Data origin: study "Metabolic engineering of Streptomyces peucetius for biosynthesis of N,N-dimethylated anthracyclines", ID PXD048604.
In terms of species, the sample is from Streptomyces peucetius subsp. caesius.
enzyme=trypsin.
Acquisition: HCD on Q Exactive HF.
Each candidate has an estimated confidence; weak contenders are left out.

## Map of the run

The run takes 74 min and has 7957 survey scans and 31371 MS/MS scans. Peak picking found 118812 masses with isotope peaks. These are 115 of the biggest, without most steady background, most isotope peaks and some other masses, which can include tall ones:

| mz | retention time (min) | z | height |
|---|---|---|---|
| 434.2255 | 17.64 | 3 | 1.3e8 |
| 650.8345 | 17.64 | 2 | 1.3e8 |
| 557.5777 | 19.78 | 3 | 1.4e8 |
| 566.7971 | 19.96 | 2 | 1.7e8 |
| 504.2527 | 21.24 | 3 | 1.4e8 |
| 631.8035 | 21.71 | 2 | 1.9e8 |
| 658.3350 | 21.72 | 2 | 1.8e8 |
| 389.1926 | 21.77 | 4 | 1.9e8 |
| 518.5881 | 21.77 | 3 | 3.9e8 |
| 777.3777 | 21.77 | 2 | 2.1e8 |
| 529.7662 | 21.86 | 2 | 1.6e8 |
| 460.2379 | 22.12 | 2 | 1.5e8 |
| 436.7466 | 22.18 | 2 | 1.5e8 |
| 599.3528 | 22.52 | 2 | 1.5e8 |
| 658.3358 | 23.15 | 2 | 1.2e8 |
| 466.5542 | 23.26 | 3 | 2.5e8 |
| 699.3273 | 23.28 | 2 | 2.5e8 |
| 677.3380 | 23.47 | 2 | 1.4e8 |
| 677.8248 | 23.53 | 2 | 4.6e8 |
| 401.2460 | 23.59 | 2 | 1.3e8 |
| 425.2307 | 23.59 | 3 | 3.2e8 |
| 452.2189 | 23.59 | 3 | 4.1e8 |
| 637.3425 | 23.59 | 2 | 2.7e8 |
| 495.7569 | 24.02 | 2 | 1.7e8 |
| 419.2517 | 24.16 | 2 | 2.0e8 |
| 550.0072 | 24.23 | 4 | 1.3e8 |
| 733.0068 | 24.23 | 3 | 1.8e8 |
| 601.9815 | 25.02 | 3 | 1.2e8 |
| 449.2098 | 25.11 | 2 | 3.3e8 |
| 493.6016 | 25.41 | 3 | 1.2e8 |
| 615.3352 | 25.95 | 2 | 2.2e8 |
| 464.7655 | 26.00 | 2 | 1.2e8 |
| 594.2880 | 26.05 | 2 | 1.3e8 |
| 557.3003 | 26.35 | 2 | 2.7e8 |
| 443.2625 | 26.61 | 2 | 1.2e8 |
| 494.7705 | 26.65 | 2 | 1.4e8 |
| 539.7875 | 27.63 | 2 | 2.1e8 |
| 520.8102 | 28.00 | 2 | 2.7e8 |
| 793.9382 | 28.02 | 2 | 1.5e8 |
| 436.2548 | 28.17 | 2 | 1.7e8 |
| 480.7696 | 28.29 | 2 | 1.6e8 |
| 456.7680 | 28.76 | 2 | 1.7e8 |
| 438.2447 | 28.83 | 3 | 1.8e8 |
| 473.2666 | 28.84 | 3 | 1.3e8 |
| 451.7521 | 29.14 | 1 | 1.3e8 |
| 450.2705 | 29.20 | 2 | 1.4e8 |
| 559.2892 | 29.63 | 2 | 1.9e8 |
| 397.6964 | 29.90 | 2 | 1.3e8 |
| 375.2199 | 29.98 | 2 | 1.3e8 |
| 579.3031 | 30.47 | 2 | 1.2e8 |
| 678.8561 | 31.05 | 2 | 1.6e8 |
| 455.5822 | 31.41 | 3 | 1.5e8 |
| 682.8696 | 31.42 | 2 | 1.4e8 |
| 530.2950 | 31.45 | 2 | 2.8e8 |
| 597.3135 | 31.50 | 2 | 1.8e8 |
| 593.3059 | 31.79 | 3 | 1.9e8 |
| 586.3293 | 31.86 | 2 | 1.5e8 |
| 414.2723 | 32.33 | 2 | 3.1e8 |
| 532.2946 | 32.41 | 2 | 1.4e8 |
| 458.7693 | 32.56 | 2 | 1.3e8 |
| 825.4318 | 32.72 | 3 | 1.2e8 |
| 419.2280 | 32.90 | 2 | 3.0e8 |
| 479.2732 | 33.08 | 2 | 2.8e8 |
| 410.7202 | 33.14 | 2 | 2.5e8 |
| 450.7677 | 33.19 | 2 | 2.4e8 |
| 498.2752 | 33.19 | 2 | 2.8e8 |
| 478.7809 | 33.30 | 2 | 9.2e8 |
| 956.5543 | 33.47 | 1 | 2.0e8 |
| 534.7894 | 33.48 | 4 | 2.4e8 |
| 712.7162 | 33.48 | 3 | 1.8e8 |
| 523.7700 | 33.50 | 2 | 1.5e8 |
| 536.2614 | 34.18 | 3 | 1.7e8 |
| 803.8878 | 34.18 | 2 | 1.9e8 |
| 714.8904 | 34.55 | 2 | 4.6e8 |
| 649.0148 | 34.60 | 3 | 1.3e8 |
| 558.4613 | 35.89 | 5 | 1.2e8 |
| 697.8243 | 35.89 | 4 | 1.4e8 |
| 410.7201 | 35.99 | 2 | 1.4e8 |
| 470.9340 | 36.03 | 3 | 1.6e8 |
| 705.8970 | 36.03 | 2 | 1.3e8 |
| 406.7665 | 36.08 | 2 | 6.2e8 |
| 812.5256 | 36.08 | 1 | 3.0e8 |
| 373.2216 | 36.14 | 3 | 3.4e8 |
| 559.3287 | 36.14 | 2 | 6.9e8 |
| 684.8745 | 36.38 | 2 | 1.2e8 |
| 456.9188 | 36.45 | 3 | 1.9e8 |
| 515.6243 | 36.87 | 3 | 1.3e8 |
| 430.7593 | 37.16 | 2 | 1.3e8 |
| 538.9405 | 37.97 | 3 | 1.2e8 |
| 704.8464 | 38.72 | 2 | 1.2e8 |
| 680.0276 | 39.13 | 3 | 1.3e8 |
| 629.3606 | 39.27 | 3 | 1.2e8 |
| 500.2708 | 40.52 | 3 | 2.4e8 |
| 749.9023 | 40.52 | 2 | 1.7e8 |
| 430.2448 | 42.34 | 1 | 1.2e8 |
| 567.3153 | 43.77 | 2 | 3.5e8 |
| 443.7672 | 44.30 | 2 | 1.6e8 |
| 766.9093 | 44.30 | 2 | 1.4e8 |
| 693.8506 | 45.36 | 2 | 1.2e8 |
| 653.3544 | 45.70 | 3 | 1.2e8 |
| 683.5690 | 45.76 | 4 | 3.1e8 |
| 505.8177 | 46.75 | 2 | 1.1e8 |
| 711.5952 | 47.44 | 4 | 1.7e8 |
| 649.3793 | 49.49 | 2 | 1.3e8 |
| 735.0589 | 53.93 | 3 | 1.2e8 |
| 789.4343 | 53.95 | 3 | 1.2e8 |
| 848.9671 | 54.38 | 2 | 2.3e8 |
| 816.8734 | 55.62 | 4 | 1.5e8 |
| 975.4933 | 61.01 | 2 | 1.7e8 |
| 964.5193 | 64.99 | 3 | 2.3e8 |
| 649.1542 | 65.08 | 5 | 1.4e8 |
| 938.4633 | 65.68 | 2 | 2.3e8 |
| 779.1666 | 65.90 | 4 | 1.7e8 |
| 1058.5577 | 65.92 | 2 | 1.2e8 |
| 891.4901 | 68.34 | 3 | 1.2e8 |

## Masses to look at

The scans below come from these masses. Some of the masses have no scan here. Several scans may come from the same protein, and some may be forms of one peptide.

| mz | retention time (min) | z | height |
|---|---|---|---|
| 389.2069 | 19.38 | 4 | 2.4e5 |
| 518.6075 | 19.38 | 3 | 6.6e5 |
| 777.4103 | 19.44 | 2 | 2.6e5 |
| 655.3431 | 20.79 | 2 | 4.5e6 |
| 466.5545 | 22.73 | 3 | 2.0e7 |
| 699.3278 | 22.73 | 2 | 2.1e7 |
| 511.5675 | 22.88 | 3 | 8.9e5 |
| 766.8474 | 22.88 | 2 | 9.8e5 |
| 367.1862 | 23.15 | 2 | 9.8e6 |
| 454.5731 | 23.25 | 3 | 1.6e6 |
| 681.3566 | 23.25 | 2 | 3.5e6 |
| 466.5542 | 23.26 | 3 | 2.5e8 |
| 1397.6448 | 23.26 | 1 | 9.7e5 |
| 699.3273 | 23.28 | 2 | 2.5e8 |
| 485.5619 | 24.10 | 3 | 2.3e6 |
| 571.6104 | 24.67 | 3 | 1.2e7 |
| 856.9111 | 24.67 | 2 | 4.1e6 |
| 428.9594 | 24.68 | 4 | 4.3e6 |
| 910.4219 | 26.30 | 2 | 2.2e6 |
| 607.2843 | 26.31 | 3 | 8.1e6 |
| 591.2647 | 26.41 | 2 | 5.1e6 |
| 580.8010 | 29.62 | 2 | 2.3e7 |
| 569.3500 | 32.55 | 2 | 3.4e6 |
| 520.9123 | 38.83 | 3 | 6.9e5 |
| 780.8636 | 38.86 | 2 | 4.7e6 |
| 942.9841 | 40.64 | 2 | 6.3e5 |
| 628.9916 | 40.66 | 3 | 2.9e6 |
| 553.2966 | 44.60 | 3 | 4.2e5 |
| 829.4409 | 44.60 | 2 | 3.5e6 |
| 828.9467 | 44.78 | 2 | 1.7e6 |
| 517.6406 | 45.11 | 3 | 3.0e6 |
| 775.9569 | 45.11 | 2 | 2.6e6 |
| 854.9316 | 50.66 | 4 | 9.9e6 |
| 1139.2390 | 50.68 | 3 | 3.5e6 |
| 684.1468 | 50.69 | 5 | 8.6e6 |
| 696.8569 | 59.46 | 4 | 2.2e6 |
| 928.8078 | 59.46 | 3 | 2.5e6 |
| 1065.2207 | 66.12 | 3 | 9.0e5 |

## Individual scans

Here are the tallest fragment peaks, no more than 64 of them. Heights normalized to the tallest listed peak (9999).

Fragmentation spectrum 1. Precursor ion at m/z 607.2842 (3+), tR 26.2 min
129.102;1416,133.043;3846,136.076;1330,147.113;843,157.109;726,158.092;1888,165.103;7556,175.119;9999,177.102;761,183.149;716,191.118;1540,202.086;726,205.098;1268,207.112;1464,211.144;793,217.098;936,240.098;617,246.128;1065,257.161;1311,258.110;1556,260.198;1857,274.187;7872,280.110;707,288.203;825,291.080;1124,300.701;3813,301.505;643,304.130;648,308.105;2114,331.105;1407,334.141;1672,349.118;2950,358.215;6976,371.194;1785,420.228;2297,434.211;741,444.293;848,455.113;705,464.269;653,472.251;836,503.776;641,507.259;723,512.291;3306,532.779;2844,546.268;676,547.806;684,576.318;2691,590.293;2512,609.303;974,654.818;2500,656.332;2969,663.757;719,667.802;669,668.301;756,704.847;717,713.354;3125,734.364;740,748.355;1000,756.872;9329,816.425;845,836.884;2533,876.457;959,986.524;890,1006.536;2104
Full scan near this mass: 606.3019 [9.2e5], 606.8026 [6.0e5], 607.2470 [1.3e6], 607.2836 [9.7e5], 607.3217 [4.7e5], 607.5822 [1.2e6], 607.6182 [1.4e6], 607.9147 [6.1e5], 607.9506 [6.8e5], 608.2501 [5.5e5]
Match: FC[+57.0215]SNC[+57.0215]GAPLRGGAPAER 85% or FC[+57.0215]SNC[+57.0215]GAPLRGGAAPER 15%
The evidence is split between these peptides.
Source protein: FHA domain-containing protein (OGH68_05580, A0ABY6IL14)
Peak labels, assuming the first: 133.043: C(cam) immonium, 157.109: y1-H2O+, 158.092: y1-NH3+, 175.119: y1+, 280.110: a2+, 308.105: b2+, 472.251: y4+, 503.776: y10-NH3++, 512.291: y10++, 547.806: y11++, 576.318: y12++, 656.332: y13++, 704.847: y14-NH3++, 713.354: y14++, 748.355: y15-NH3++, 756.872: y15++, 836.884: y16++, 1006.536: y10-NH3+

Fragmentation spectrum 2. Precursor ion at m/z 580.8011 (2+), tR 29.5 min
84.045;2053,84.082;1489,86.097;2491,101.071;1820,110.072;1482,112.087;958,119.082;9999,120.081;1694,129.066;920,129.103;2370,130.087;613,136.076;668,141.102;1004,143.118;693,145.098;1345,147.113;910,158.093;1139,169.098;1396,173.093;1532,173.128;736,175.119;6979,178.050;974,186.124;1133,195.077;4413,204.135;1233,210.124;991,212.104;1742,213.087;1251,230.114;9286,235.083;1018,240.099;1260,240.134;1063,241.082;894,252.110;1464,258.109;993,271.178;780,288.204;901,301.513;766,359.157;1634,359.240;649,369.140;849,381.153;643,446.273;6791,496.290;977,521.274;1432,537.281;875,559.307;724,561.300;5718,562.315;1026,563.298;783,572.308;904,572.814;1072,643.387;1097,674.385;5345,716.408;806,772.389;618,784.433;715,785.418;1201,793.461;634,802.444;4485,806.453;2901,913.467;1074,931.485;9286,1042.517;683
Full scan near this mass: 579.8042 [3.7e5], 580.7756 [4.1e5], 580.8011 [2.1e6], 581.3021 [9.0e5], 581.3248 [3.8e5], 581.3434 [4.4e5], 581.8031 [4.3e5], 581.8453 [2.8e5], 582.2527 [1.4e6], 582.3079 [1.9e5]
Match: [+57.0215]-TAEQLDSALR 50% or another sequence or form 50%
Peak labels: 84.045: E-H2O immonium, 86.097: L/I immonium, 101.071: Q immonium, 112.087: R-NH3 immonium, 158.093: y1-NH3+, 175.119: y1+, 212.104: b2-H2O+, 230.114: b2+, 240.099: int(EQ-H2O), 258.109: int(EQ), 271.178: y2-NH3+, 288.204: y2+, 359.157: b3+, 359.240: y3+, 446.273: y4+, 561.300: y5+, 674.385: y6+, 784.433: y7-H2O+, 785.418: y7-NH3+, 802.444: y7+, 931.485: y8+

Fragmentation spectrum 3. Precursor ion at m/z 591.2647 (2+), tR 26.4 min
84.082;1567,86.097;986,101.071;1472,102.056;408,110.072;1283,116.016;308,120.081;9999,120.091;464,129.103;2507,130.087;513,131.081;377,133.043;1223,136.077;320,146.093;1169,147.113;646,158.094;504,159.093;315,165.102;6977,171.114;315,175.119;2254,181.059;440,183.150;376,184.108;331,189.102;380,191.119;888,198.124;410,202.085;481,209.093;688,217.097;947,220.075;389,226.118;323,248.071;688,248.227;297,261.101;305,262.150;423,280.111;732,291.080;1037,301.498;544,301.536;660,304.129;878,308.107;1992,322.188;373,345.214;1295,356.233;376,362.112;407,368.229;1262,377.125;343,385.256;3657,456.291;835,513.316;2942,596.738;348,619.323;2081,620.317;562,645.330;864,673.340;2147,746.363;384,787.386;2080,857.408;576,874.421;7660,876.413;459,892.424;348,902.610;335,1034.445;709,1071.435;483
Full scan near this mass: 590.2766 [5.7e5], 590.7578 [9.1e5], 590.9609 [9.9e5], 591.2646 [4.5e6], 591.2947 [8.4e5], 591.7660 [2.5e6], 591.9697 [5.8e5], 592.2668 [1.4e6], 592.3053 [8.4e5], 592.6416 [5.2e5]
Match: FC[+57.0215]SNC[+57.0215]GAPLR 99%
Source protein: FHA domain-containing protein (OGH68_05580, A0ABY6IL14)
Peak labels: 86.097: L/I immonium, 120.081: F immonium, 133.043: C(cam) immonium, 158.094: y1-NH3+, 175.119: y1+, 220.075: int(C[+57.0215]S-CO), 226.118: int(GAP), 248.071: int(C[+57.0215]S), 280.111: a2+, 308.107: b2+, 362.112: int(C[+57.0215]SN), 368.229: y3-NH3+, 377.125: b3-H2O+, 385.256: y3+, 456.291: y4+, 513.316: y5+, 673.340: y6+, 787.386: y7+, 857.408: y8-NH3+, 874.421: y8+, 1034.445: y9+

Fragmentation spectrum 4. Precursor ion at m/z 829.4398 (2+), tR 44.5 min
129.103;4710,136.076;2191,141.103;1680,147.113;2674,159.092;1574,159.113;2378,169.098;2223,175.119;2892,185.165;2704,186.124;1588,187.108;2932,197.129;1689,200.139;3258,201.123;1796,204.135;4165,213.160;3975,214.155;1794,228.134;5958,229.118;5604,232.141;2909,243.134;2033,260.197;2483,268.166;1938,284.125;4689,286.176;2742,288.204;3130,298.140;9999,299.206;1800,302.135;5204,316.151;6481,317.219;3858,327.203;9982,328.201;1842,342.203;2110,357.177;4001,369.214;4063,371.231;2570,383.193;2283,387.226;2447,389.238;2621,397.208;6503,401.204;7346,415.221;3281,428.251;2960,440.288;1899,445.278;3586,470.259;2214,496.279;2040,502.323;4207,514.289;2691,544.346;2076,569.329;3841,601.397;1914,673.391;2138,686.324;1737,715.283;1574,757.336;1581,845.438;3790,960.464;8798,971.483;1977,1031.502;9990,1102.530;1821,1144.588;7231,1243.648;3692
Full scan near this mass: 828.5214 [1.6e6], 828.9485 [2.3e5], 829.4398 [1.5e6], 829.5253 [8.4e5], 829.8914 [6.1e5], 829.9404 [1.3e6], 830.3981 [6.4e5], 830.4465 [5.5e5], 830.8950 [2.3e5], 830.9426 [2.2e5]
Match: IDSVVLAN[+0.9840]GDEVQIGK 99%
Source protein: FHA domain-containing protein (OGH68_05580, A0ABY6IL14)
Peak labels: 129.103: y1-H2O+, 147.113: y1+, 185.165: int(VL-CO), 186.124: y2-H2O+, 187.108: y2-NH3+, 200.139: int(VQ-CO), 201.123: a2+, 204.135: y2+, 213.160: int(VL), 228.134: int(VQ), 229.118: b2+, 268.166: int(SVV-H2O), 284.125: int(DSV-H2O), 286.176: int(SVV), 298.140: b3-H2O+, 299.206: y3-H2O+, 302.135: int(DSV), 316.151: b3+, 317.219: y3+, 357.177: int(EVQ), 387.226: a4+, 397.208: b4-H2O+, 401.204: int(DSVV), 415.221: b4+, 428.251: y4-NH3+, 445.278: y4+, 470.259: int(EVQI), 496.279: b5-H2O+, 514.289: b5+, 544.346: y5+, 673.391: y6+, 845.438: y8+, 960.464: y9+, 1031.502: y10+, 1144.588: y11+, 1243.648: y12+

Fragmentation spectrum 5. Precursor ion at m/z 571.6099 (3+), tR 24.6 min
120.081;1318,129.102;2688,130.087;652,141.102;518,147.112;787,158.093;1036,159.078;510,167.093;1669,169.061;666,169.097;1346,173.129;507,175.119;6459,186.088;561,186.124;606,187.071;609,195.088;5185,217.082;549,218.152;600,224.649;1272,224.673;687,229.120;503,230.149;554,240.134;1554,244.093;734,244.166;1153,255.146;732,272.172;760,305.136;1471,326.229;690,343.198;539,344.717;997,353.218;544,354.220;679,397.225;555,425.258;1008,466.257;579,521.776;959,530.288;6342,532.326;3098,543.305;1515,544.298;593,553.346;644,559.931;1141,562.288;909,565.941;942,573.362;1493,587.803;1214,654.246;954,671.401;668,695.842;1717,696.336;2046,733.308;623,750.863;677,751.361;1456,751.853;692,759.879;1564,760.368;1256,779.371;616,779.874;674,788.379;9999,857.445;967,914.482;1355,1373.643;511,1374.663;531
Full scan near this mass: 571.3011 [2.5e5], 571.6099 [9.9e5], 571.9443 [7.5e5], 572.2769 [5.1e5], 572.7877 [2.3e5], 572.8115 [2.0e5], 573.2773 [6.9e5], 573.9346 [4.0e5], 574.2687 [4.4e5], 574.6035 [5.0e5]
Match: HGQSEDQGGERPLFR 99%
Source protein: FHA domain-containing protein (OGH68_05580, A0ABY6IL14)
Peak labels: 120.081: F immonium, 158.093: y1-NH3+, 159.078: int(GE-CO), 167.093: a2+, 169.061: int(GE-H2O), 175.119: y1+, 186.088: int(GQ), 187.071: int(GE), 195.088: b2+, 217.082: int(SE), 244.093: int(DQ), 305.136: b3-H2O+, 344.717: y5++, 466.257: y8++, 521.776: y9-NH3++, 530.288: y9++, 532.326: y4+, 565.941: p-NH3+++, 587.803: y10++, 654.246: b6+, 671.401: y5-NH3+, 695.842: y12++, 750.863: y13-H2O++, 751.361: y13-NH3++, 759.879: y13++, 779.371: y14-H2O++, 779.874: y14-NH3++, 788.379: y14++, 914.482: y8-NH3+

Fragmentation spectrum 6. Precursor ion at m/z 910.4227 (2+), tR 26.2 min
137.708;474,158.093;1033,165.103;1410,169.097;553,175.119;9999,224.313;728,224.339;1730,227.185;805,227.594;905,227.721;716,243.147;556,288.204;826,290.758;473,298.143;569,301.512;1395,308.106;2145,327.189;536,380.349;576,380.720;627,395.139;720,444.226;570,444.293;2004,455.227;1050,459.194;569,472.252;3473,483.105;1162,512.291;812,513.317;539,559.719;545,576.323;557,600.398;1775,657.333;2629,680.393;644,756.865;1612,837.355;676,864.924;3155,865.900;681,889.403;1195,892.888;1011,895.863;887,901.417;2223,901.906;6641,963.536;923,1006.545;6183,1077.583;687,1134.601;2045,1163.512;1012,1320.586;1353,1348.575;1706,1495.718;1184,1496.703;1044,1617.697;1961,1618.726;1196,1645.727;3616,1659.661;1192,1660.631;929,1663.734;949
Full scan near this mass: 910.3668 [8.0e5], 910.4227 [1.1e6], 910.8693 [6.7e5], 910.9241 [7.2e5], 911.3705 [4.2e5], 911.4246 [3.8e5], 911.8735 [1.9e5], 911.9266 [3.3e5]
The same neutral mass as scan 1, in a different charge state and at about the same time. The peaks in common include that scan's b2+, y1+, y4+, y10++, y12++ and y15++.
Match: FC[+57.0215]SNC[+57.0215]GAPLRGGAPAER 90%
Source protein: FHA domain-containing protein (OGH68_05580, A0ABY6IL14)
Peak labels: 158.093: y1-NH3+, 169.097: int(AP), 175.119: y1+, 308.106: b2+, 395.139: b3+, 455.227: y4-NH3+, 472.252: y4+, 512.291: y10++, 576.323: y12++, 657.333: y7+, 756.865: y15++, 901.417: p-H2O++, 901.906: p-NH3++, 1006.545: y10-NH3+, 1077.583: y11-NH3+, 1134.601: y12-NH3+, 1163.512: b10+, 1495.718: y15-NH3+, 1645.727: b16+

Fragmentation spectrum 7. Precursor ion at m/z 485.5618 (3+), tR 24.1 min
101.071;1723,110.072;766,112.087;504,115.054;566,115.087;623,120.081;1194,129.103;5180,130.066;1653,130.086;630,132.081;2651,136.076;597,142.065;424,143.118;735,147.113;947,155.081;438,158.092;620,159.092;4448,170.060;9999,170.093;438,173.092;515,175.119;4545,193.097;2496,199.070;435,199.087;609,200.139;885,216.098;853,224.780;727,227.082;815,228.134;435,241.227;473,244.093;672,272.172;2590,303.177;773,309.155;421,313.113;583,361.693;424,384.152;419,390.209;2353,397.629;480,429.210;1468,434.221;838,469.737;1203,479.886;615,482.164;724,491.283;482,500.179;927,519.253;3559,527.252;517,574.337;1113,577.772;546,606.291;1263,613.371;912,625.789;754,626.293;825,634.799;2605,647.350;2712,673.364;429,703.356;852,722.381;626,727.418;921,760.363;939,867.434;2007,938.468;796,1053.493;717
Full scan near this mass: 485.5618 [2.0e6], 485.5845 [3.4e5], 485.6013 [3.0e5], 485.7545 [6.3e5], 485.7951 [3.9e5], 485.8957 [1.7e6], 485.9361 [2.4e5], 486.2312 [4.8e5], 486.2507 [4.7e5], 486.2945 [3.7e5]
Match: WGGTDAYK[+57.0215]ESQR 30% or another sequence or form 70%
Peak labels: 101.071: Q immonium, 112.087: R-NH3 immonium, 136.076: Y immonium, 158.092: y1-NH3+, 159.092: W immonium, 175.119: y1+, 216.098: int(GGT), 303.177: y2+, 390.209: y3+, 434.221: y6++, 469.737: y7++, 479.886: p-NH3+++, 519.253: y4+, 527.252: y8++, 577.772: y9++, 606.291: y10++, 625.789: y11-H2O++, 626.293: y11-H2O++ iso1, 634.799: y11++, 867.434: y6+, 938.468: y7+, 1053.493: y8+

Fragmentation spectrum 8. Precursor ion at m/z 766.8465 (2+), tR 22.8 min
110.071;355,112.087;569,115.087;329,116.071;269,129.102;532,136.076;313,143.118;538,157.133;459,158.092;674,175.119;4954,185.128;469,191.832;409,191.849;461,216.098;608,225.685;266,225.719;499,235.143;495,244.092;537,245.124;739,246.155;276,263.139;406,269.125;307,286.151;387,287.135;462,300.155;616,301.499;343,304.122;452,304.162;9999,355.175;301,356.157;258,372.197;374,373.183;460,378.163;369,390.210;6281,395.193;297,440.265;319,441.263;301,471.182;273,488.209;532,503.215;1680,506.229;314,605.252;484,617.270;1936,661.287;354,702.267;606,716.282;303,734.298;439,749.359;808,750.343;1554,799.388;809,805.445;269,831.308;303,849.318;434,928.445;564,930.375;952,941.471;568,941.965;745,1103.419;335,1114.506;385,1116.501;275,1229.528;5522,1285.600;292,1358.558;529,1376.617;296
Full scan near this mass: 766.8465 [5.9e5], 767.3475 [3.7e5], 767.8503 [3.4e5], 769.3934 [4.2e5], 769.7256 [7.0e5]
Match: IADLDRDEGEDER 99%
Peak labels: 112.087: R-NH3 immonium, 157.133: a2+, 158.092: y1-NH3+, 175.119: y1+, 185.128: b2+, 286.151: y2-H2O+, 287.135: y2-NH3+, 300.155: b3+, 304.162: y2+, 503.215: y8++, 605.252: y5+, 617.270: y10++, 716.282: y6-H2O+, 734.298: y6+, 799.388: b7+, 831.308: y7-H2O+, 849.318: y7+, 928.445: b8+, 1103.419: y9-NH3+, 1114.506: b10+, 1229.528: b11+, 1358.558: b12+

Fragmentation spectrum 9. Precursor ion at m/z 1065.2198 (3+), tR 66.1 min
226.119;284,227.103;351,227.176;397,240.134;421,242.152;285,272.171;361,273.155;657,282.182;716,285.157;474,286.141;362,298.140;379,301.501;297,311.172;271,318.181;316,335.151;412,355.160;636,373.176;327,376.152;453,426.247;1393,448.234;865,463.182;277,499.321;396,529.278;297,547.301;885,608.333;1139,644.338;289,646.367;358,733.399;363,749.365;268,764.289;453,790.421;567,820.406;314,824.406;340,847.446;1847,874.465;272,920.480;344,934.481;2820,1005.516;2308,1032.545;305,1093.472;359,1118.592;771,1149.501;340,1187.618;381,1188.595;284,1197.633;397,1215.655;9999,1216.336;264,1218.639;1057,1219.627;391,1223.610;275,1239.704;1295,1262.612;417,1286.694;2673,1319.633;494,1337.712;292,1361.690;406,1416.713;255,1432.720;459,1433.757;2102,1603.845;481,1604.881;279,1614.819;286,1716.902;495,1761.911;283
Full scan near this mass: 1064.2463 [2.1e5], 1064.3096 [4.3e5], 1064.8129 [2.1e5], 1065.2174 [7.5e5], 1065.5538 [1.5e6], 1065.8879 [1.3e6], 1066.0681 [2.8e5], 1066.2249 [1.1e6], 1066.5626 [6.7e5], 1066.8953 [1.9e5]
Match: LLSGKPYDSWDGLSAGLFAPLASGGSVVLC[+57.0215]R 99%
Source protein: TIGR03089 family protein (OGH68_13840, A0ABY6I627)
Peak labels: 227.176: b2+, 242.152: int(AGL), 273.155: int(SGK), 282.182: int(APL), 286.141: int(DGL), 318.181: int(GLF), 335.151: y2+, 376.152: int(PYD), 448.234: y3+, 463.182: int(PYDS), 499.321: b5+, 547.301: y4+, 608.333: y12++, 646.367: y5+, 733.399: y6+, 764.289: int(PYDSWD), 790.421: y7+, 824.406: b16++, 847.446: y8+, 874.465: b8+, 934.481: y9+, 1005.516: y10+, 1118.592: y11+, 1197.633: y12-H2O+, 1215.655: y12+, 1262.612: b11+, 1286.694: y13+, 1319.633: b12+, 1416.713: y14-NH3+, 1432.720: b13+, 1433.757: y14+, 1603.845: y16+, 1761.911: y18+

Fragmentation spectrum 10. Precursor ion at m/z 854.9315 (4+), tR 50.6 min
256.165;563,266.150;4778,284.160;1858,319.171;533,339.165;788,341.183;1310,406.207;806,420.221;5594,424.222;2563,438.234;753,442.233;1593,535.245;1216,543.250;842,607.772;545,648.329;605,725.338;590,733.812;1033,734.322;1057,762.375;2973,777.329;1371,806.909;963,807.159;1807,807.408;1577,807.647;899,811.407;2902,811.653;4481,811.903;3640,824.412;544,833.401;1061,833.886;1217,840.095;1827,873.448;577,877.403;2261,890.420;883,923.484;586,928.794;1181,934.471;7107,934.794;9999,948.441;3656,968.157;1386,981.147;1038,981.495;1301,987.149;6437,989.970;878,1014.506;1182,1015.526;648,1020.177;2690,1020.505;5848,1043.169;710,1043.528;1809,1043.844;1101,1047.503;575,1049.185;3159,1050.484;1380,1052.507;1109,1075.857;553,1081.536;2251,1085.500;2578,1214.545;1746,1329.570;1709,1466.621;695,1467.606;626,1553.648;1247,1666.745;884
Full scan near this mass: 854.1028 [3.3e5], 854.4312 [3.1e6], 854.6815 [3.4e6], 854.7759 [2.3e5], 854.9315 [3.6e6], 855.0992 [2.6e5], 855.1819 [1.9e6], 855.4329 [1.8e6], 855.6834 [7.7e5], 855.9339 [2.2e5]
Match: TAPSVGTPADLGRVDVVLLSHDEHADNLDTSGR as its M+2 isotope 99%
Peak labels: 266.150: int(PSV-H2O), 284.160: int(PSV), 319.171: y3+, 339.165: b4-H2O+, 341.183: int(PSVG), 420.221: y4+, 438.234: b5-H2O+, 535.245: y5+, 543.250: y10++, 607.772: y11++, 648.329: y6+, 733.812: y13++, 762.375: y7+, 777.329: y14++, 811.407: y31++++, 811.653: y31++++ iso1, 811.903: y31++++ iso2, 833.886: y15++, 840.095: y23+++, 877.403: y8+, 890.420: y16++, 934.471: y26+++, 948.441: y9+, 968.157: y27+++, 987.149: y28+++, 1020.177: y29+++, 1020.505: y29+++ iso1, 1049.185: y30+++, 1081.536: y31+++, 1085.500: y10+, 1214.545: y11+, 1329.570: y12+, 1466.621: y13+, 1553.648: y14+, 1666.745: y15+

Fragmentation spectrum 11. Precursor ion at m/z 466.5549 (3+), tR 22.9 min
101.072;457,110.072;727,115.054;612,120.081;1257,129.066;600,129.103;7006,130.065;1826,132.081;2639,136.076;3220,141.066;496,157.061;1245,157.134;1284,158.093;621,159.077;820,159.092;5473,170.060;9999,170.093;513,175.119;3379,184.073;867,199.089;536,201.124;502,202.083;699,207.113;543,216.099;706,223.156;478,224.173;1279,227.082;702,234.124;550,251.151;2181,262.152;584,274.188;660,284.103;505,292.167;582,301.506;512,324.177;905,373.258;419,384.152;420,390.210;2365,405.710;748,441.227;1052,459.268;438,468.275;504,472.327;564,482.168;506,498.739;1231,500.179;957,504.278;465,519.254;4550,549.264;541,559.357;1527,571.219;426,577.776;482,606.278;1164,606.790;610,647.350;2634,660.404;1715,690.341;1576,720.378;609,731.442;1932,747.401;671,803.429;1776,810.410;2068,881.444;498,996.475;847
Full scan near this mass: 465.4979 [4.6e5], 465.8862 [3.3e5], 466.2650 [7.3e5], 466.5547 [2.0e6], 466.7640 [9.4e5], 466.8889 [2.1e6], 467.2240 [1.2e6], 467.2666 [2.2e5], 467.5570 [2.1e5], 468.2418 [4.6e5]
Match: WGGTDAYKESQR 99%
Peak labels: 101.072: Q immonium, 136.076: Y immonium, 158.093: y1-NH3+, 159.092: W immonium, 175.119: y1+, 216.099: int(GGT), 324.177: y5++, 390.210: y3+, 405.710: y6++, 441.227: y7++, 498.739: y8++, 519.254: y4+, 549.264: y9++, 577.776: y10++, 606.278: y11++, 647.350: y5+, 810.410: y6+, 881.444: y7+, 996.475: y8+

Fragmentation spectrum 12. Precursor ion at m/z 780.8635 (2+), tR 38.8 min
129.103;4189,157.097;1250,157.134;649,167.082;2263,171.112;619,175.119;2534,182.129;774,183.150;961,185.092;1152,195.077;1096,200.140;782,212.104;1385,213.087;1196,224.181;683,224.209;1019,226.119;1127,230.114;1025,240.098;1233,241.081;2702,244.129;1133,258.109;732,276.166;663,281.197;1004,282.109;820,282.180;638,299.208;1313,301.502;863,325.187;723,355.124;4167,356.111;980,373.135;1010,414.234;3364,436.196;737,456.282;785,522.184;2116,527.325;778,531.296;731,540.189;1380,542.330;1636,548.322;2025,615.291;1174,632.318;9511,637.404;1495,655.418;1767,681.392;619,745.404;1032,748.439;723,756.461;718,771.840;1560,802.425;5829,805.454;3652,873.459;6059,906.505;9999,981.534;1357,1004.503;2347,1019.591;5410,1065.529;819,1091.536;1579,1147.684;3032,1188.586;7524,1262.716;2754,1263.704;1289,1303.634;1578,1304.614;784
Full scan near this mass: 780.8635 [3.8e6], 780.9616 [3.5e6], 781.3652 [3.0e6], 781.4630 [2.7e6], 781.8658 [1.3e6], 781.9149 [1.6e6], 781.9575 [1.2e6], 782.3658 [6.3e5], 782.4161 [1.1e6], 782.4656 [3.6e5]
Match: QEDPSMAGLPVC[+57.0215]TR 99%
Source protein: FHA domain-containing protein (OGH68_05580, A0ABY6IL14)
Peak labels: 157.097: int(PS-CO), 167.082: int(PS-H2O), 171.112: int(GL), 175.119: y1+, 185.092: int(PS), 213.087: int(DP), 230.114: a2+, 240.098: b2-H2O+, 241.081: b2-NH3+, 258.109: b2+, 276.166: y2+, 355.124: b3-H2O+, 356.111: b3-NH3+, 373.135: b3+, 436.196: y3+, 540.189: b5-NH3+, 615.291: y5-NH3+, 632.318: y5+, 745.404: y6+, 802.425: y7+, 873.459: y8+, 1004.503: y9+, 1091.536: y10+, 1188.586: y11+
Probably mixed in: KAVDKITGSLPLYR (2+), giving 200.140: b2+, 299.208: b3+, 414.234: b4+, 542.330: b5+, 548.322: y4+, 655.418: b6+, 748.439: y6+, 756.461: b7+, 805.454: y7+, 906.505: y8+, 1019.591: y9+, 1147.684: y10+, 1262.716: y11+

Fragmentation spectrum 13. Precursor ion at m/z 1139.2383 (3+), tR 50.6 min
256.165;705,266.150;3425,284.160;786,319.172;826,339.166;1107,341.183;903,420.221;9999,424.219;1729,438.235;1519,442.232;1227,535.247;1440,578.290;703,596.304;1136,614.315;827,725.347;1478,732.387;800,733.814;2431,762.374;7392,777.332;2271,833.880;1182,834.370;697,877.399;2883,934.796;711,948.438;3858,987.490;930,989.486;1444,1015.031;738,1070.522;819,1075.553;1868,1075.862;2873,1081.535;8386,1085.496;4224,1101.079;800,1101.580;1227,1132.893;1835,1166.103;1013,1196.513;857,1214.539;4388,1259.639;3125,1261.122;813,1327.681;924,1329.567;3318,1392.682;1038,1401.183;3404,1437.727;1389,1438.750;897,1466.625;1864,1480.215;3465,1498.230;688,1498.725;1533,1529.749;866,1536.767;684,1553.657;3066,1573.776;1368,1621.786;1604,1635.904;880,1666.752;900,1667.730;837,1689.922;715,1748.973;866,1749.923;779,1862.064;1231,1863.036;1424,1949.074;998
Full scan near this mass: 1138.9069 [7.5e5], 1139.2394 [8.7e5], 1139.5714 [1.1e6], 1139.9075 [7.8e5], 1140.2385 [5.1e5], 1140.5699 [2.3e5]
Match: TAPSVGTPADLGRVDVVLLSHDEHADNLDTSGR as its M+1 isotope 99%
Peak labels: 266.150: int(PSV-H2O), 284.160: int(PSV), 319.172: y3+, 339.166: b4-H2O+, 341.183: int(PSVG), 420.221: y4+, 438.235: b5-H2O+, 442.232: int(PSVGT), 535.247: y5+, 596.304: b7-H2O+, 614.315: b7+, 733.814: y13++, 762.374: y7+, 777.332: y14++, 833.880: y15++, 877.399: y8+, 948.438: y9+, 989.486: y18++, 1081.535: y31+++, 1085.496: y10+, 1101.079: b22++, 1101.580: b22++ iso1, 1132.893: p-H2O+++, 1214.539: y11+, 1259.639: y23++, 1329.567: y12+, 1392.682: y26-NH3++, 1401.183: y26++, 1437.727: b15+, 1466.625: y13+, 1480.215: y28++, 1498.230: b29++, 1498.725: b29++ iso1, 1529.749: y29++, 1553.657: y14+, 1621.786: y31++, 1666.752: y15+, 1748.973: b18+, 1949.074: b20+

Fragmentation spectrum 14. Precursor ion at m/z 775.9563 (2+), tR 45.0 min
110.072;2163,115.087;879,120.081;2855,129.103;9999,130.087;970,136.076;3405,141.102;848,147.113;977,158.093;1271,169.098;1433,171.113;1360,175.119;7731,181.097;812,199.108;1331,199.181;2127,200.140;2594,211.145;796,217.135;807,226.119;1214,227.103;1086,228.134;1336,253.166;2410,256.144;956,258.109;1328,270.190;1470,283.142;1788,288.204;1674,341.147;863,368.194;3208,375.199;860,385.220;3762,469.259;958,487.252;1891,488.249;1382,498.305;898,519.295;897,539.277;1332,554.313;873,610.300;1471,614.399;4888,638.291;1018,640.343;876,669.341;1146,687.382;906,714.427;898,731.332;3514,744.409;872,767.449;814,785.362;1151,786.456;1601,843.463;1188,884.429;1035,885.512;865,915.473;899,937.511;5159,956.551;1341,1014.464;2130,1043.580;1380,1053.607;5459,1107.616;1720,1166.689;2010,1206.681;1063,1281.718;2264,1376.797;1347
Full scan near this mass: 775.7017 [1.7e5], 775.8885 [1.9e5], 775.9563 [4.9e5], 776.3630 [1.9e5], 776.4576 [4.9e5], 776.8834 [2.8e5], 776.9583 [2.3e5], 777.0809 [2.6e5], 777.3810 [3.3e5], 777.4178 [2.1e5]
Match: LRDLPAVGDVAVVAR 99%
Peak labels: 141.102: int(PA-CO), 158.093: y1-NH3+, 169.098: int(PA), 171.113: int(AV), 175.119: y1+, 211.145: int(LP), 228.134: int(AVG), 253.166: b2-NH3+, 270.190: b2+, 368.194: b3-NH3+, 385.220: b3+, 469.259: b9++, 498.305: b4+, 554.313: b11++, 614.399: y6+, 767.449: p-NH3++, 786.456: y8+, 885.512: y9+, 937.511: b9+, 956.551: y10+, 1053.607: y11+, 1107.616: b11+, 1166.689: y12+, 1206.681: b12+, 1281.718: y13+, 1376.797: b14+

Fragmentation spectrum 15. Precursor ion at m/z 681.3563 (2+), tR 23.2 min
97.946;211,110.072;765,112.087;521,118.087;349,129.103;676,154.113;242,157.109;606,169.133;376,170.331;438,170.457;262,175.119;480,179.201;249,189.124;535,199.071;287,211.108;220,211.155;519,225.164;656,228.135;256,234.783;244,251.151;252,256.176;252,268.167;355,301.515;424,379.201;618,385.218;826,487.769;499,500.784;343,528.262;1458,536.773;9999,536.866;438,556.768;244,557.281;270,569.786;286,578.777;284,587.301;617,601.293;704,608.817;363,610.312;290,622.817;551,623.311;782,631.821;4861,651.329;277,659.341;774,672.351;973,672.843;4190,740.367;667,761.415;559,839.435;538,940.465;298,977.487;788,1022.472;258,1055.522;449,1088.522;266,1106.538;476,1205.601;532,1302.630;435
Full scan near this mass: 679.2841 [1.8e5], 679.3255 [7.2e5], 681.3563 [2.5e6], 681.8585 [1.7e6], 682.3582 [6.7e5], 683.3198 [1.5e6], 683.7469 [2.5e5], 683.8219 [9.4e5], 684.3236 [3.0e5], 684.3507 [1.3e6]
Match: RVESERVTDTAV 99%
Source protein: TIGR03089 family protein (OGH68_13840, A0ABY6I627)
Peak labels: 112.087: R-NH3 immonium, 118.087: y1+, 189.124: y2+, 256.176: b2+, 379.201: b6++, 385.218: b3+, 528.262: b9-NH3++, 536.773: b9++, 578.777: b10-NH3++, 587.301: b10++, 601.293: b5+, 622.817: b11++, 672.351: p-H2O++, 672.843: p-NH3++, 740.367: b6-NH3+, 761.415: y7+, 839.435: b7-NH3+, 977.487: y9+, 1055.522: b9-NH3+, 1088.522: y10-H2O+, 1106.538: y10+, 1205.601: y11+

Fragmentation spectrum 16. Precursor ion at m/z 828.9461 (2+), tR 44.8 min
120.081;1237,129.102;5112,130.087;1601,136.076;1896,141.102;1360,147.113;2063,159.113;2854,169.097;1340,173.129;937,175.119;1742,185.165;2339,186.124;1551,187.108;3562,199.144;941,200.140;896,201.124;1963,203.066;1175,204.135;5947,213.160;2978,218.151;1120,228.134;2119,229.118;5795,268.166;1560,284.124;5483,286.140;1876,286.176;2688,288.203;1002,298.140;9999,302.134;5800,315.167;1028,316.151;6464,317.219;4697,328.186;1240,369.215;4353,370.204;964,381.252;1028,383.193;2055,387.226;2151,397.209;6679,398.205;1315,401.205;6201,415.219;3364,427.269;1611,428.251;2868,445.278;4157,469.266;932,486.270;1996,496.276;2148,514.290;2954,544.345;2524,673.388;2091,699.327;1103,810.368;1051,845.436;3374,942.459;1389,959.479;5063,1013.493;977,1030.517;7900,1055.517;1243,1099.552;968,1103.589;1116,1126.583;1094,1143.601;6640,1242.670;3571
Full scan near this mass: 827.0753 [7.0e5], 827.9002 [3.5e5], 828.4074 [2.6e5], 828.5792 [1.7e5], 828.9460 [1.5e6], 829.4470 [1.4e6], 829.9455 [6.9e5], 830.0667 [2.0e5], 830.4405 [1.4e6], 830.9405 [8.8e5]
Against scan 4, this peptide measures about 0.99 Da lighter. Shared peaks include scan 4's b5+, y1+, y2+, y3+, y4+, y5+, y6+ and y8+. Moved by the same mass: scan 4's y9+ to 959.479, y10+ to 1030.517, y11+ to 1143.601, y12+ to 1242.670.
Match: IDSVVLANGDEVQIGK 99%
Source protein: FHA domain-containing protein (OGH68_05580, A0ABY6IL14)
Peak labels: 129.102: y1-H2O+, 130.087: y1-NH3+, 147.113: y1+, 185.165: int(VL-CO), 186.124: y2-H2O+, 187.108: y2-NH3+, 199.144: int(VV), 200.140: int(VQ-CO), 201.124: a2+, 203.066: int(DS), 204.135: y2+, 213.160: int(VL), 228.134: int(VQ), 229.118: b2+, 268.166: int(SVV-H2O), 284.124: int(DSV-H2O), 286.176: int(SVV), 298.140: b3-H2O+, 302.134: int(DSV), 316.151: b3+, 317.219: y3+, 387.226: a4+, 397.209: b4-H2O+, 401.205: int(DSVV), 415.219: b4+, 427.269: y4-H2O+, 428.251: y4-NH3+, 445.278: y4+, 496.276: b5-H2O+, 514.290: b5+, 544.345: y5+, 673.388: y6+, 845.436: y8+, 942.459: y9-NH3+, 959.479: y9+, 1013.493: y10-NH3+, 1030.517: y10+, 1126.583: y11-NH3+, 1143.601: y11+, 1242.670: y12+

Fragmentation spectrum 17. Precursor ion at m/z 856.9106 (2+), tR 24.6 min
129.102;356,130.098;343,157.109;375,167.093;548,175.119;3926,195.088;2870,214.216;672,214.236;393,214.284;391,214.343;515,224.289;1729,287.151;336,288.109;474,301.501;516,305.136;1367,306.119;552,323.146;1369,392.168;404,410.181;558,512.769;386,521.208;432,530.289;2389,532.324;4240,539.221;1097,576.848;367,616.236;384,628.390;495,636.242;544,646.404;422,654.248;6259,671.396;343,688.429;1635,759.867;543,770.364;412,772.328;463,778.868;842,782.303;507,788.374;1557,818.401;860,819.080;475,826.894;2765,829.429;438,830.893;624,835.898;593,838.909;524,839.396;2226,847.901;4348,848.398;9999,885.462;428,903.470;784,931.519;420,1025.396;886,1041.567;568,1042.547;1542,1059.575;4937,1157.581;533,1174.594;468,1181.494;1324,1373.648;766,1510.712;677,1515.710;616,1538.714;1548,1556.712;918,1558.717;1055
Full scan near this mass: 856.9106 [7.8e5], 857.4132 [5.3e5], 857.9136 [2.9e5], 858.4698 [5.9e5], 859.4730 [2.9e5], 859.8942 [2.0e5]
The same neutral mass as scan 5, at another charge and at about the same time. Shared peaks include scan 5's b2+, b6+, y1+, y4+, y9++, y13++ and y14++.
Match: HGQSEDQGGERPLFR 99%
Source protein: FHA domain-containing protein (OGH68_05580, A0ABY6IL14)
Peak labels: 157.109: y1-H2O+, 167.093: a2+, 175.119: y1+, 195.088: b2+, 305.136: b3-H2O+, 306.119: b3-NH3+, 323.146: b3+, 392.168: b4-H2O+, 410.181: b4+, 521.208: b5-H2O+, 530.289: y9++, 532.324: y4+, 539.221: b5+, 636.242: b6-H2O+, 654.248: b6+, 671.396: y5-NH3+, 688.429: y5+, 759.867: y13++, 782.303: b7+, 788.374: y14++, 847.901: p-H2O++, 848.398: p-NH3++, 931.519: y8+, 1025.396: b10+, 1041.567: y9-H2O+, 1042.547: y9-NH3+, 1059.575: y9+, 1157.581: y10-NH3+, 1174.594: y10+, 1181.494: b11+, 1373.648: y12-NH3+, 1510.712: a14+, 1538.714: b14+, 1558.717: y14-NH3+

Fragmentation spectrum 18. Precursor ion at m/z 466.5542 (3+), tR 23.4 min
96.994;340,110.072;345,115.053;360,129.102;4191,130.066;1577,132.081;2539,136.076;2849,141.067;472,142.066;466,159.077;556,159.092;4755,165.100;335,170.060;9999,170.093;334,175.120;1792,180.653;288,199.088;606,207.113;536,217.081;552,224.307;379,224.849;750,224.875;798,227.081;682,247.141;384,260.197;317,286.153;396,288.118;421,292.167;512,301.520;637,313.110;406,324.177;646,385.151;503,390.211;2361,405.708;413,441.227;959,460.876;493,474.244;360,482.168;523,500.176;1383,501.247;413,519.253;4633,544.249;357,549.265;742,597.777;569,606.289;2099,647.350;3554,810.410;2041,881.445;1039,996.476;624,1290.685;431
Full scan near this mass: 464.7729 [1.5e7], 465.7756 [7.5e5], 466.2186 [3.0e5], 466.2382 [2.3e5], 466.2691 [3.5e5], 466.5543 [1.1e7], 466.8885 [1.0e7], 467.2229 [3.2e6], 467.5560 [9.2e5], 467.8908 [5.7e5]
The same precursor as scan 11. Shared peaks include scan 11's y5++, y6+, y6++, y7+, y7++, y8+, y9++ and y11++.
Match: WGGTDAYKESQR 99%
Peak labels: 136.076: Y immonium, 141.067: int(GT-H2O), 159.077: int(GT), 159.092: W immonium, 175.120: y1+, 217.081: int(TD), 286.153: y2-NH3+, 288.118: int(TDA), 292.167: int(YK), 324.177: y5++, 390.211: y3+, 405.708: y6++, 441.227: y7++, 460.876: p-NH3+++, 501.247: y4-H2O+, 519.253: y4+, 549.265: y9++, 597.777: y11-NH3++, 606.289: y11++, 647.350: y5+, 810.410: y6+, 881.445: y7+, 996.476: y8+

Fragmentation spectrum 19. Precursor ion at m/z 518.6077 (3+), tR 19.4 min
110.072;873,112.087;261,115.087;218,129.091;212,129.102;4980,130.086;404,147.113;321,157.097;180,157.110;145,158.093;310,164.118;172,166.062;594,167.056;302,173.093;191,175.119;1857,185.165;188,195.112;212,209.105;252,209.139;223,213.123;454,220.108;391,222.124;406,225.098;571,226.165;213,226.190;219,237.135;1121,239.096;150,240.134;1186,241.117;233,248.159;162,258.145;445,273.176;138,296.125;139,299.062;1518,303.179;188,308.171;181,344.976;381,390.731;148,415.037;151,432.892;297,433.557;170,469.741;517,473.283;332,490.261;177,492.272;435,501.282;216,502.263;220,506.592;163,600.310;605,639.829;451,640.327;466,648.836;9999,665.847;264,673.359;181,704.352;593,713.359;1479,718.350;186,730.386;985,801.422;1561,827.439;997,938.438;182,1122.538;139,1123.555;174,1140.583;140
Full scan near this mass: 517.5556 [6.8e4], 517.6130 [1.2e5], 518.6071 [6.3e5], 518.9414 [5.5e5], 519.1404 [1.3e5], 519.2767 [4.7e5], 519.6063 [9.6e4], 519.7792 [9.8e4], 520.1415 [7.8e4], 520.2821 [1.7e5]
Match: KEPSERPGAENLAR 99%
Peak labels: 112.087: R-NH3 immonium, 157.110: y1-H2O+, 158.093: y1-NH3+, 175.119: y1+, 240.134: b2-H2O+, 241.117: b2-NH3+, 258.145: b2+, 432.892: y12+++, 473.283: y4+, 492.272: y9++, 600.310: y11++, 639.829: y12-H2O++, 640.327: y12-NH3++, 648.836: y12++, 673.359: y6+, 704.352: y13-H2O++, 713.359: y13++, 730.386: y7+, 827.439: y8+

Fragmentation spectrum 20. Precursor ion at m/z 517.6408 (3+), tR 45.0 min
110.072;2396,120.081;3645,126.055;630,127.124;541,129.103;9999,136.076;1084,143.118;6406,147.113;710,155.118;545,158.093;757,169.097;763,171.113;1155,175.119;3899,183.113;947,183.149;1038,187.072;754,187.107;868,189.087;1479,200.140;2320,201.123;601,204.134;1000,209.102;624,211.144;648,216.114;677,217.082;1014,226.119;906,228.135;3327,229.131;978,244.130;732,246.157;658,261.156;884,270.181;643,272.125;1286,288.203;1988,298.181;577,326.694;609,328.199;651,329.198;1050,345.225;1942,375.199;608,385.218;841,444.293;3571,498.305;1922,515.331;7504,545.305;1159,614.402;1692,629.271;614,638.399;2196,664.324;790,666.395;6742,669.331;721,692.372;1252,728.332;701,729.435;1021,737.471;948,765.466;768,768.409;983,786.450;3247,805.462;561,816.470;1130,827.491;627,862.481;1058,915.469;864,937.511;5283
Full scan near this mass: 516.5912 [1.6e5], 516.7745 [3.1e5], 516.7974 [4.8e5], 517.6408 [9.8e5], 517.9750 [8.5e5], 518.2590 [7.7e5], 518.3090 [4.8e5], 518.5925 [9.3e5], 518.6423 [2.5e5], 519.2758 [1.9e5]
Same neutral mass as scan 14, at another charge and at about the same time. Shared peaks include that scan's b3+, b4+, b9+, y1+, y6+ and y8+.
Match: LRDLPAVGDVAVVAR 99%
Peak labels: 143.118: int(AV-CO), 158.093: y1-NH3+, 169.097: int(PA), 171.113: int(AV), 175.119: y1+, 183.149: int(LP-CO), 211.144: int(LP), 228.135: int(AVG), 229.131: y2-NH3+, 246.157: y2+, 270.181: int(VAV), 272.125: int(VGD), 298.181: b5++, 328.199: y3-NH3+, 345.225: y3+, 385.218: b3+, 444.293: y4+, 498.305: b4+, 515.331: y5+, 545.305: b11-H2O++, 614.402: y6+, 638.399: a6+, 666.395: b6+, 737.471: a7+, 765.466: b7+, 786.450: y8+, 805.462: b8-NH3+, 937.511: b9+

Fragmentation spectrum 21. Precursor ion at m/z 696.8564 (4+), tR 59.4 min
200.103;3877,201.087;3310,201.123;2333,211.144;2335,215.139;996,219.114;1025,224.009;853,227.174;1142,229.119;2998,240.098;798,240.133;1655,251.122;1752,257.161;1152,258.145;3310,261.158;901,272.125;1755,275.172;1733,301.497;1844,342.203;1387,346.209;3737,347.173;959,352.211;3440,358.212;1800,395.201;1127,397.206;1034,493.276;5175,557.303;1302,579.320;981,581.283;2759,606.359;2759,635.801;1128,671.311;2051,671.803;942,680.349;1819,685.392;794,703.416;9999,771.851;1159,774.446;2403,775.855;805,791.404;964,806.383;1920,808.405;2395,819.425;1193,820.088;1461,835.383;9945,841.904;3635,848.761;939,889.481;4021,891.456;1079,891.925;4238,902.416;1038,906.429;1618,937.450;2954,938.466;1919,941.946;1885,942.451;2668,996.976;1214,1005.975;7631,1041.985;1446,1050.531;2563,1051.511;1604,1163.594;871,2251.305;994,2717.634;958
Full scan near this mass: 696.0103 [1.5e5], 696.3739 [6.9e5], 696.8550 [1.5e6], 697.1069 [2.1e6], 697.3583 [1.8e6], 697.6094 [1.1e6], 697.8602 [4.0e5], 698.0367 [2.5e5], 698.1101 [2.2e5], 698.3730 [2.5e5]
Match: GAAEALMEADRDRPADLLDAPLFAQK 90%
Peak labels: 200.103: b3+, 201.087: int(AE), 201.123: int(DL-CO), 211.144: int(PL), 219.114: int(FA), 227.174: int(LL), 229.119: int(DL), 257.161: y2-H2O+, 258.145: y2-NH3+, 261.158: int(LF), 272.125: int(AAE), 275.172: y2+, 342.203: int(DLL), 346.209: y3+, 347.173: int(FAQ), 352.211: y6++, 358.212: int(PLF), 397.206: int(PADL), 493.276: y4+, 557.303: y15+++, 606.359: y5+, 703.416: y6+, 774.446: y7+, 819.425: y22+++, 835.383: b16++, 889.481: y8+, 891.925: b17++, 996.976: b19-H2O++, 1005.975: b19++

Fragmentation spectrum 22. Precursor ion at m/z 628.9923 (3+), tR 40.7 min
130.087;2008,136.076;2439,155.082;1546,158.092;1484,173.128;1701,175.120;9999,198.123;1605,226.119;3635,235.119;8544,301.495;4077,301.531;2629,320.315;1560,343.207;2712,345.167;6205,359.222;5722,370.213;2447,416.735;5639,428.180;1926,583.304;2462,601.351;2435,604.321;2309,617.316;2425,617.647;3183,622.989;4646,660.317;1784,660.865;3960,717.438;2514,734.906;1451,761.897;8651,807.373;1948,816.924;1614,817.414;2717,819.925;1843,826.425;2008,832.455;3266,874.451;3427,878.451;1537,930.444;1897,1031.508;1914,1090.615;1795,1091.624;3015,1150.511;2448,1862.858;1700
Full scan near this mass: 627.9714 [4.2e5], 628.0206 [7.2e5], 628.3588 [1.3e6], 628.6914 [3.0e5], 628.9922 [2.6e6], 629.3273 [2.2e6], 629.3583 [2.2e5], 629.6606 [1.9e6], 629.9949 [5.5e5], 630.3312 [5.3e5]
Match: HPQSDIFLDDVTVSRR 99%
Source protein: FHA domain-containing protein (OGH68_05580, A0ABY6IL14)
Peak labels: 158.092: y1-NH3+, 175.120: y1+, 198.123: int(PQ-CO), 226.119: int(PQ), 235.119: b2+, 343.207: int(VSR), 345.167: b3-H2O+, 359.222: y6++, 416.735: y7++, 428.180: int(PQSD), 583.304: y15+++, 604.321: y10++, 622.989: p-H2O+++, 660.317: b6-H2O+, 660.865: y11++, 717.438: y6+, 761.897: y13++, 807.373: b7-H2O+, 816.924: y14-H2O++, 817.414: y14-NH3++, 832.455: y7+, 874.451: y15++, 1150.511: b10-H2O+

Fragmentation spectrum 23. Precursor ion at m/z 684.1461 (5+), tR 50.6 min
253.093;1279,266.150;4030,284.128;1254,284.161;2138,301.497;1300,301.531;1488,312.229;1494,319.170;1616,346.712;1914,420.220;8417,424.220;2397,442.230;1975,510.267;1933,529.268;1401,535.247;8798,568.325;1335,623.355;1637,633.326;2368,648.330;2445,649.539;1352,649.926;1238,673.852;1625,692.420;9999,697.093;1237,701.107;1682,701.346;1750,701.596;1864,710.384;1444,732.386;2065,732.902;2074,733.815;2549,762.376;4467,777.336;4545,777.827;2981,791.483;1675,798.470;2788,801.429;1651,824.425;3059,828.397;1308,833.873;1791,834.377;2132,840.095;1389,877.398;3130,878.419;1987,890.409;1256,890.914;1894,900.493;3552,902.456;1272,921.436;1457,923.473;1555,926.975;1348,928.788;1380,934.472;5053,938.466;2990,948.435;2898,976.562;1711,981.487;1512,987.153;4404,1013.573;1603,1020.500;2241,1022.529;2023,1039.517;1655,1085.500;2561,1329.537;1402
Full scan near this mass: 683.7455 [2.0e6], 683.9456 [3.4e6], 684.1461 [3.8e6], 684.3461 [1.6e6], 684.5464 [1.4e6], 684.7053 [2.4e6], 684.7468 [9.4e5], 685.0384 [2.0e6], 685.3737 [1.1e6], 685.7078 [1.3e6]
Match: TAPSVGTPADLGRVDVVLLSHDEHADNLDTSGR as its M+2 isotope 99%
Peak labels: 266.150: int(PSV-H2O), 284.161: int(PSV), 312.229: int(VVL), 319.170: y3+, 420.220: y4+, 442.230: int(PSVGT), 535.247: y5+, 648.330: y6+, 733.815: y13++, 762.376: y7+, 777.336: y14++, 833.873: y15++, 834.377: y15++ iso1, 840.095: y23+++, 877.398: y8+, 878.419: y24+++, 890.409: y16++, 890.914: y16++ iso1, 934.472: y26+++, 948.435: y9+, 987.153: y28+++, 1085.500: y10+

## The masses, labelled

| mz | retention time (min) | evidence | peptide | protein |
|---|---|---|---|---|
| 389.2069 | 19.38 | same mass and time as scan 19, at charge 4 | KEPSERPGAENLAR | - |
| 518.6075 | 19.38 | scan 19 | KEPSERPGAENLAR | - |
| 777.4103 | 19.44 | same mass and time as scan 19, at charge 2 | KEPSERPGAENLAR | - |
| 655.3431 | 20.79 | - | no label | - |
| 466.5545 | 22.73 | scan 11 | WGGTDAYKESQR | - |
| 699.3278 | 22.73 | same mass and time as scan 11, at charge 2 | WGGTDAYKESQR | - |
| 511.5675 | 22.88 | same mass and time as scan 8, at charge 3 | IADLDRDEGEDER | - |
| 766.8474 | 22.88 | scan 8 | IADLDRDEGEDER | - |
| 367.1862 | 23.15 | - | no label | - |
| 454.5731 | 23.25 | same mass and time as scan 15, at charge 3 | RVESERVTDTAV | TIGR03089 family protein (A0ABY6I627) |
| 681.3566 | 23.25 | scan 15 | RVESERVTDTAV | TIGR03089 family protein (A0ABY6I627) |
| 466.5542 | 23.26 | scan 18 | WGGTDAYKESQR | - |
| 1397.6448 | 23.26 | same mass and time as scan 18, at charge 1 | WGGTDAYKESQR | - |
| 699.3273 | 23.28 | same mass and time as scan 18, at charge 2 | WGGTDAYKESQR | - |
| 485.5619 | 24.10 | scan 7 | WGGTDAYK[+57.0215]ESQR (only a guess) | - |
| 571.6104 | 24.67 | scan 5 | HGQSEDQGGERPLFR | FHA domain-containing protein (A0ABY6IL14) |
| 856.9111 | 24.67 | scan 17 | HGQSEDQGGERPLFR | FHA domain-containing protein (A0ABY6IL14) |
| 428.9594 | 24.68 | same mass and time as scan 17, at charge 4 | HGQSEDQGGERPLFR | FHA domain-containing protein (A0ABY6IL14) |
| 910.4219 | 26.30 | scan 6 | FC[+57.0215]SNC[+57.0215]GAPLRGGAPAER | FHA domain-containing protein (A0ABY6IL14) |
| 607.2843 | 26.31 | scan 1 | FC[+57.0215]SNC[+57.0215]GAPLRGGAPAER | FHA domain-containing protein (A0ABY6IL14) |
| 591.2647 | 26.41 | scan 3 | FC[+57.0215]SNC[+57.0215]GAPLR | FHA domain-containing protein (A0ABY6IL14) |
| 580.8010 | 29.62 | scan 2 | [+57.0215]-TAEQLDSALR (only a guess) | - |
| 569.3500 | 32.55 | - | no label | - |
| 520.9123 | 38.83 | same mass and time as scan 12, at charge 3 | QEDPSMAGLPVC[+57.0215]TR | FHA domain-containing protein (A0ABY6IL14) |
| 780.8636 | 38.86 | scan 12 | QEDPSMAGLPVC[+57.0215]TR | FHA domain-containing protein (A0ABY6IL14) |
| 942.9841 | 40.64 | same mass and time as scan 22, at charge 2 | HPQSDIFLDDVTVSRR | FHA domain-containing protein (A0ABY6IL14) |
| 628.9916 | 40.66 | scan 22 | HPQSDIFLDDVTVSRR | FHA domain-containing protein (A0ABY6IL14) |
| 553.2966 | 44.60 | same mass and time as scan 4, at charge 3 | IDSVVLAN[+0.9840]GDEVQIGK | FHA domain-containing protein (A0ABY6IL14) |
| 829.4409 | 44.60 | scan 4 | IDSVVLAN[+0.9840]GDEVQIGK | FHA domain-containing protein (A0ABY6IL14) |
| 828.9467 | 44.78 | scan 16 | IDSVVLANGDEVQIGK | FHA domain-containing protein (A0ABY6IL14) |
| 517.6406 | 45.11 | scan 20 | LRDLPAVGDVAVVAR | - |
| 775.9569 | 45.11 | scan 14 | LRDLPAVGDVAVVAR | - |
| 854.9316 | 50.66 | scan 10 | TAPSVGTPADLGRVDVVLLSHDEHADNLDTSGR as its M+2 isotope | - |
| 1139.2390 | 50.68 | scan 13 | TAPSVGTPADLGRVDVVLLSHDEHADNLDTSGR as its M+1 isotope | - |
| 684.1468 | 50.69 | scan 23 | TAPSVGTPADLGRVDVVLLSHDEHADNLDTSGR as its M+2 isotope | - |
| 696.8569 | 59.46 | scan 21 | GAAEALMEADRDRPADLLDAPLFAQK | - |
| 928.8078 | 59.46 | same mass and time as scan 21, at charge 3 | GAAEALMEADRDRPADLLDAPLFAQK | - |
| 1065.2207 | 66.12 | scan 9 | LLSGKPYDSWDGLSAGLFAPLASGGSVVLC[+57.0215]R | TIGR03089 family protein (A0ABY6I627) |

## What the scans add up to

- Scans 1, 3, 4, 5, 6, 12, 16, 17 and 22: 6 peptides of FHA domain-containing protein (OGH68_05580, A0ABY6IL14). These scans cover residues 59-73, 128-141, 152-168, 239-254 and 284-299 of its 311 residues.
- Scans 9 and 15: 2 peptides of TIGR03089 family protein (OGH68_13840, A0ABY6I627). These scans cover residues 196-226 and 239-250 of its 250 residues.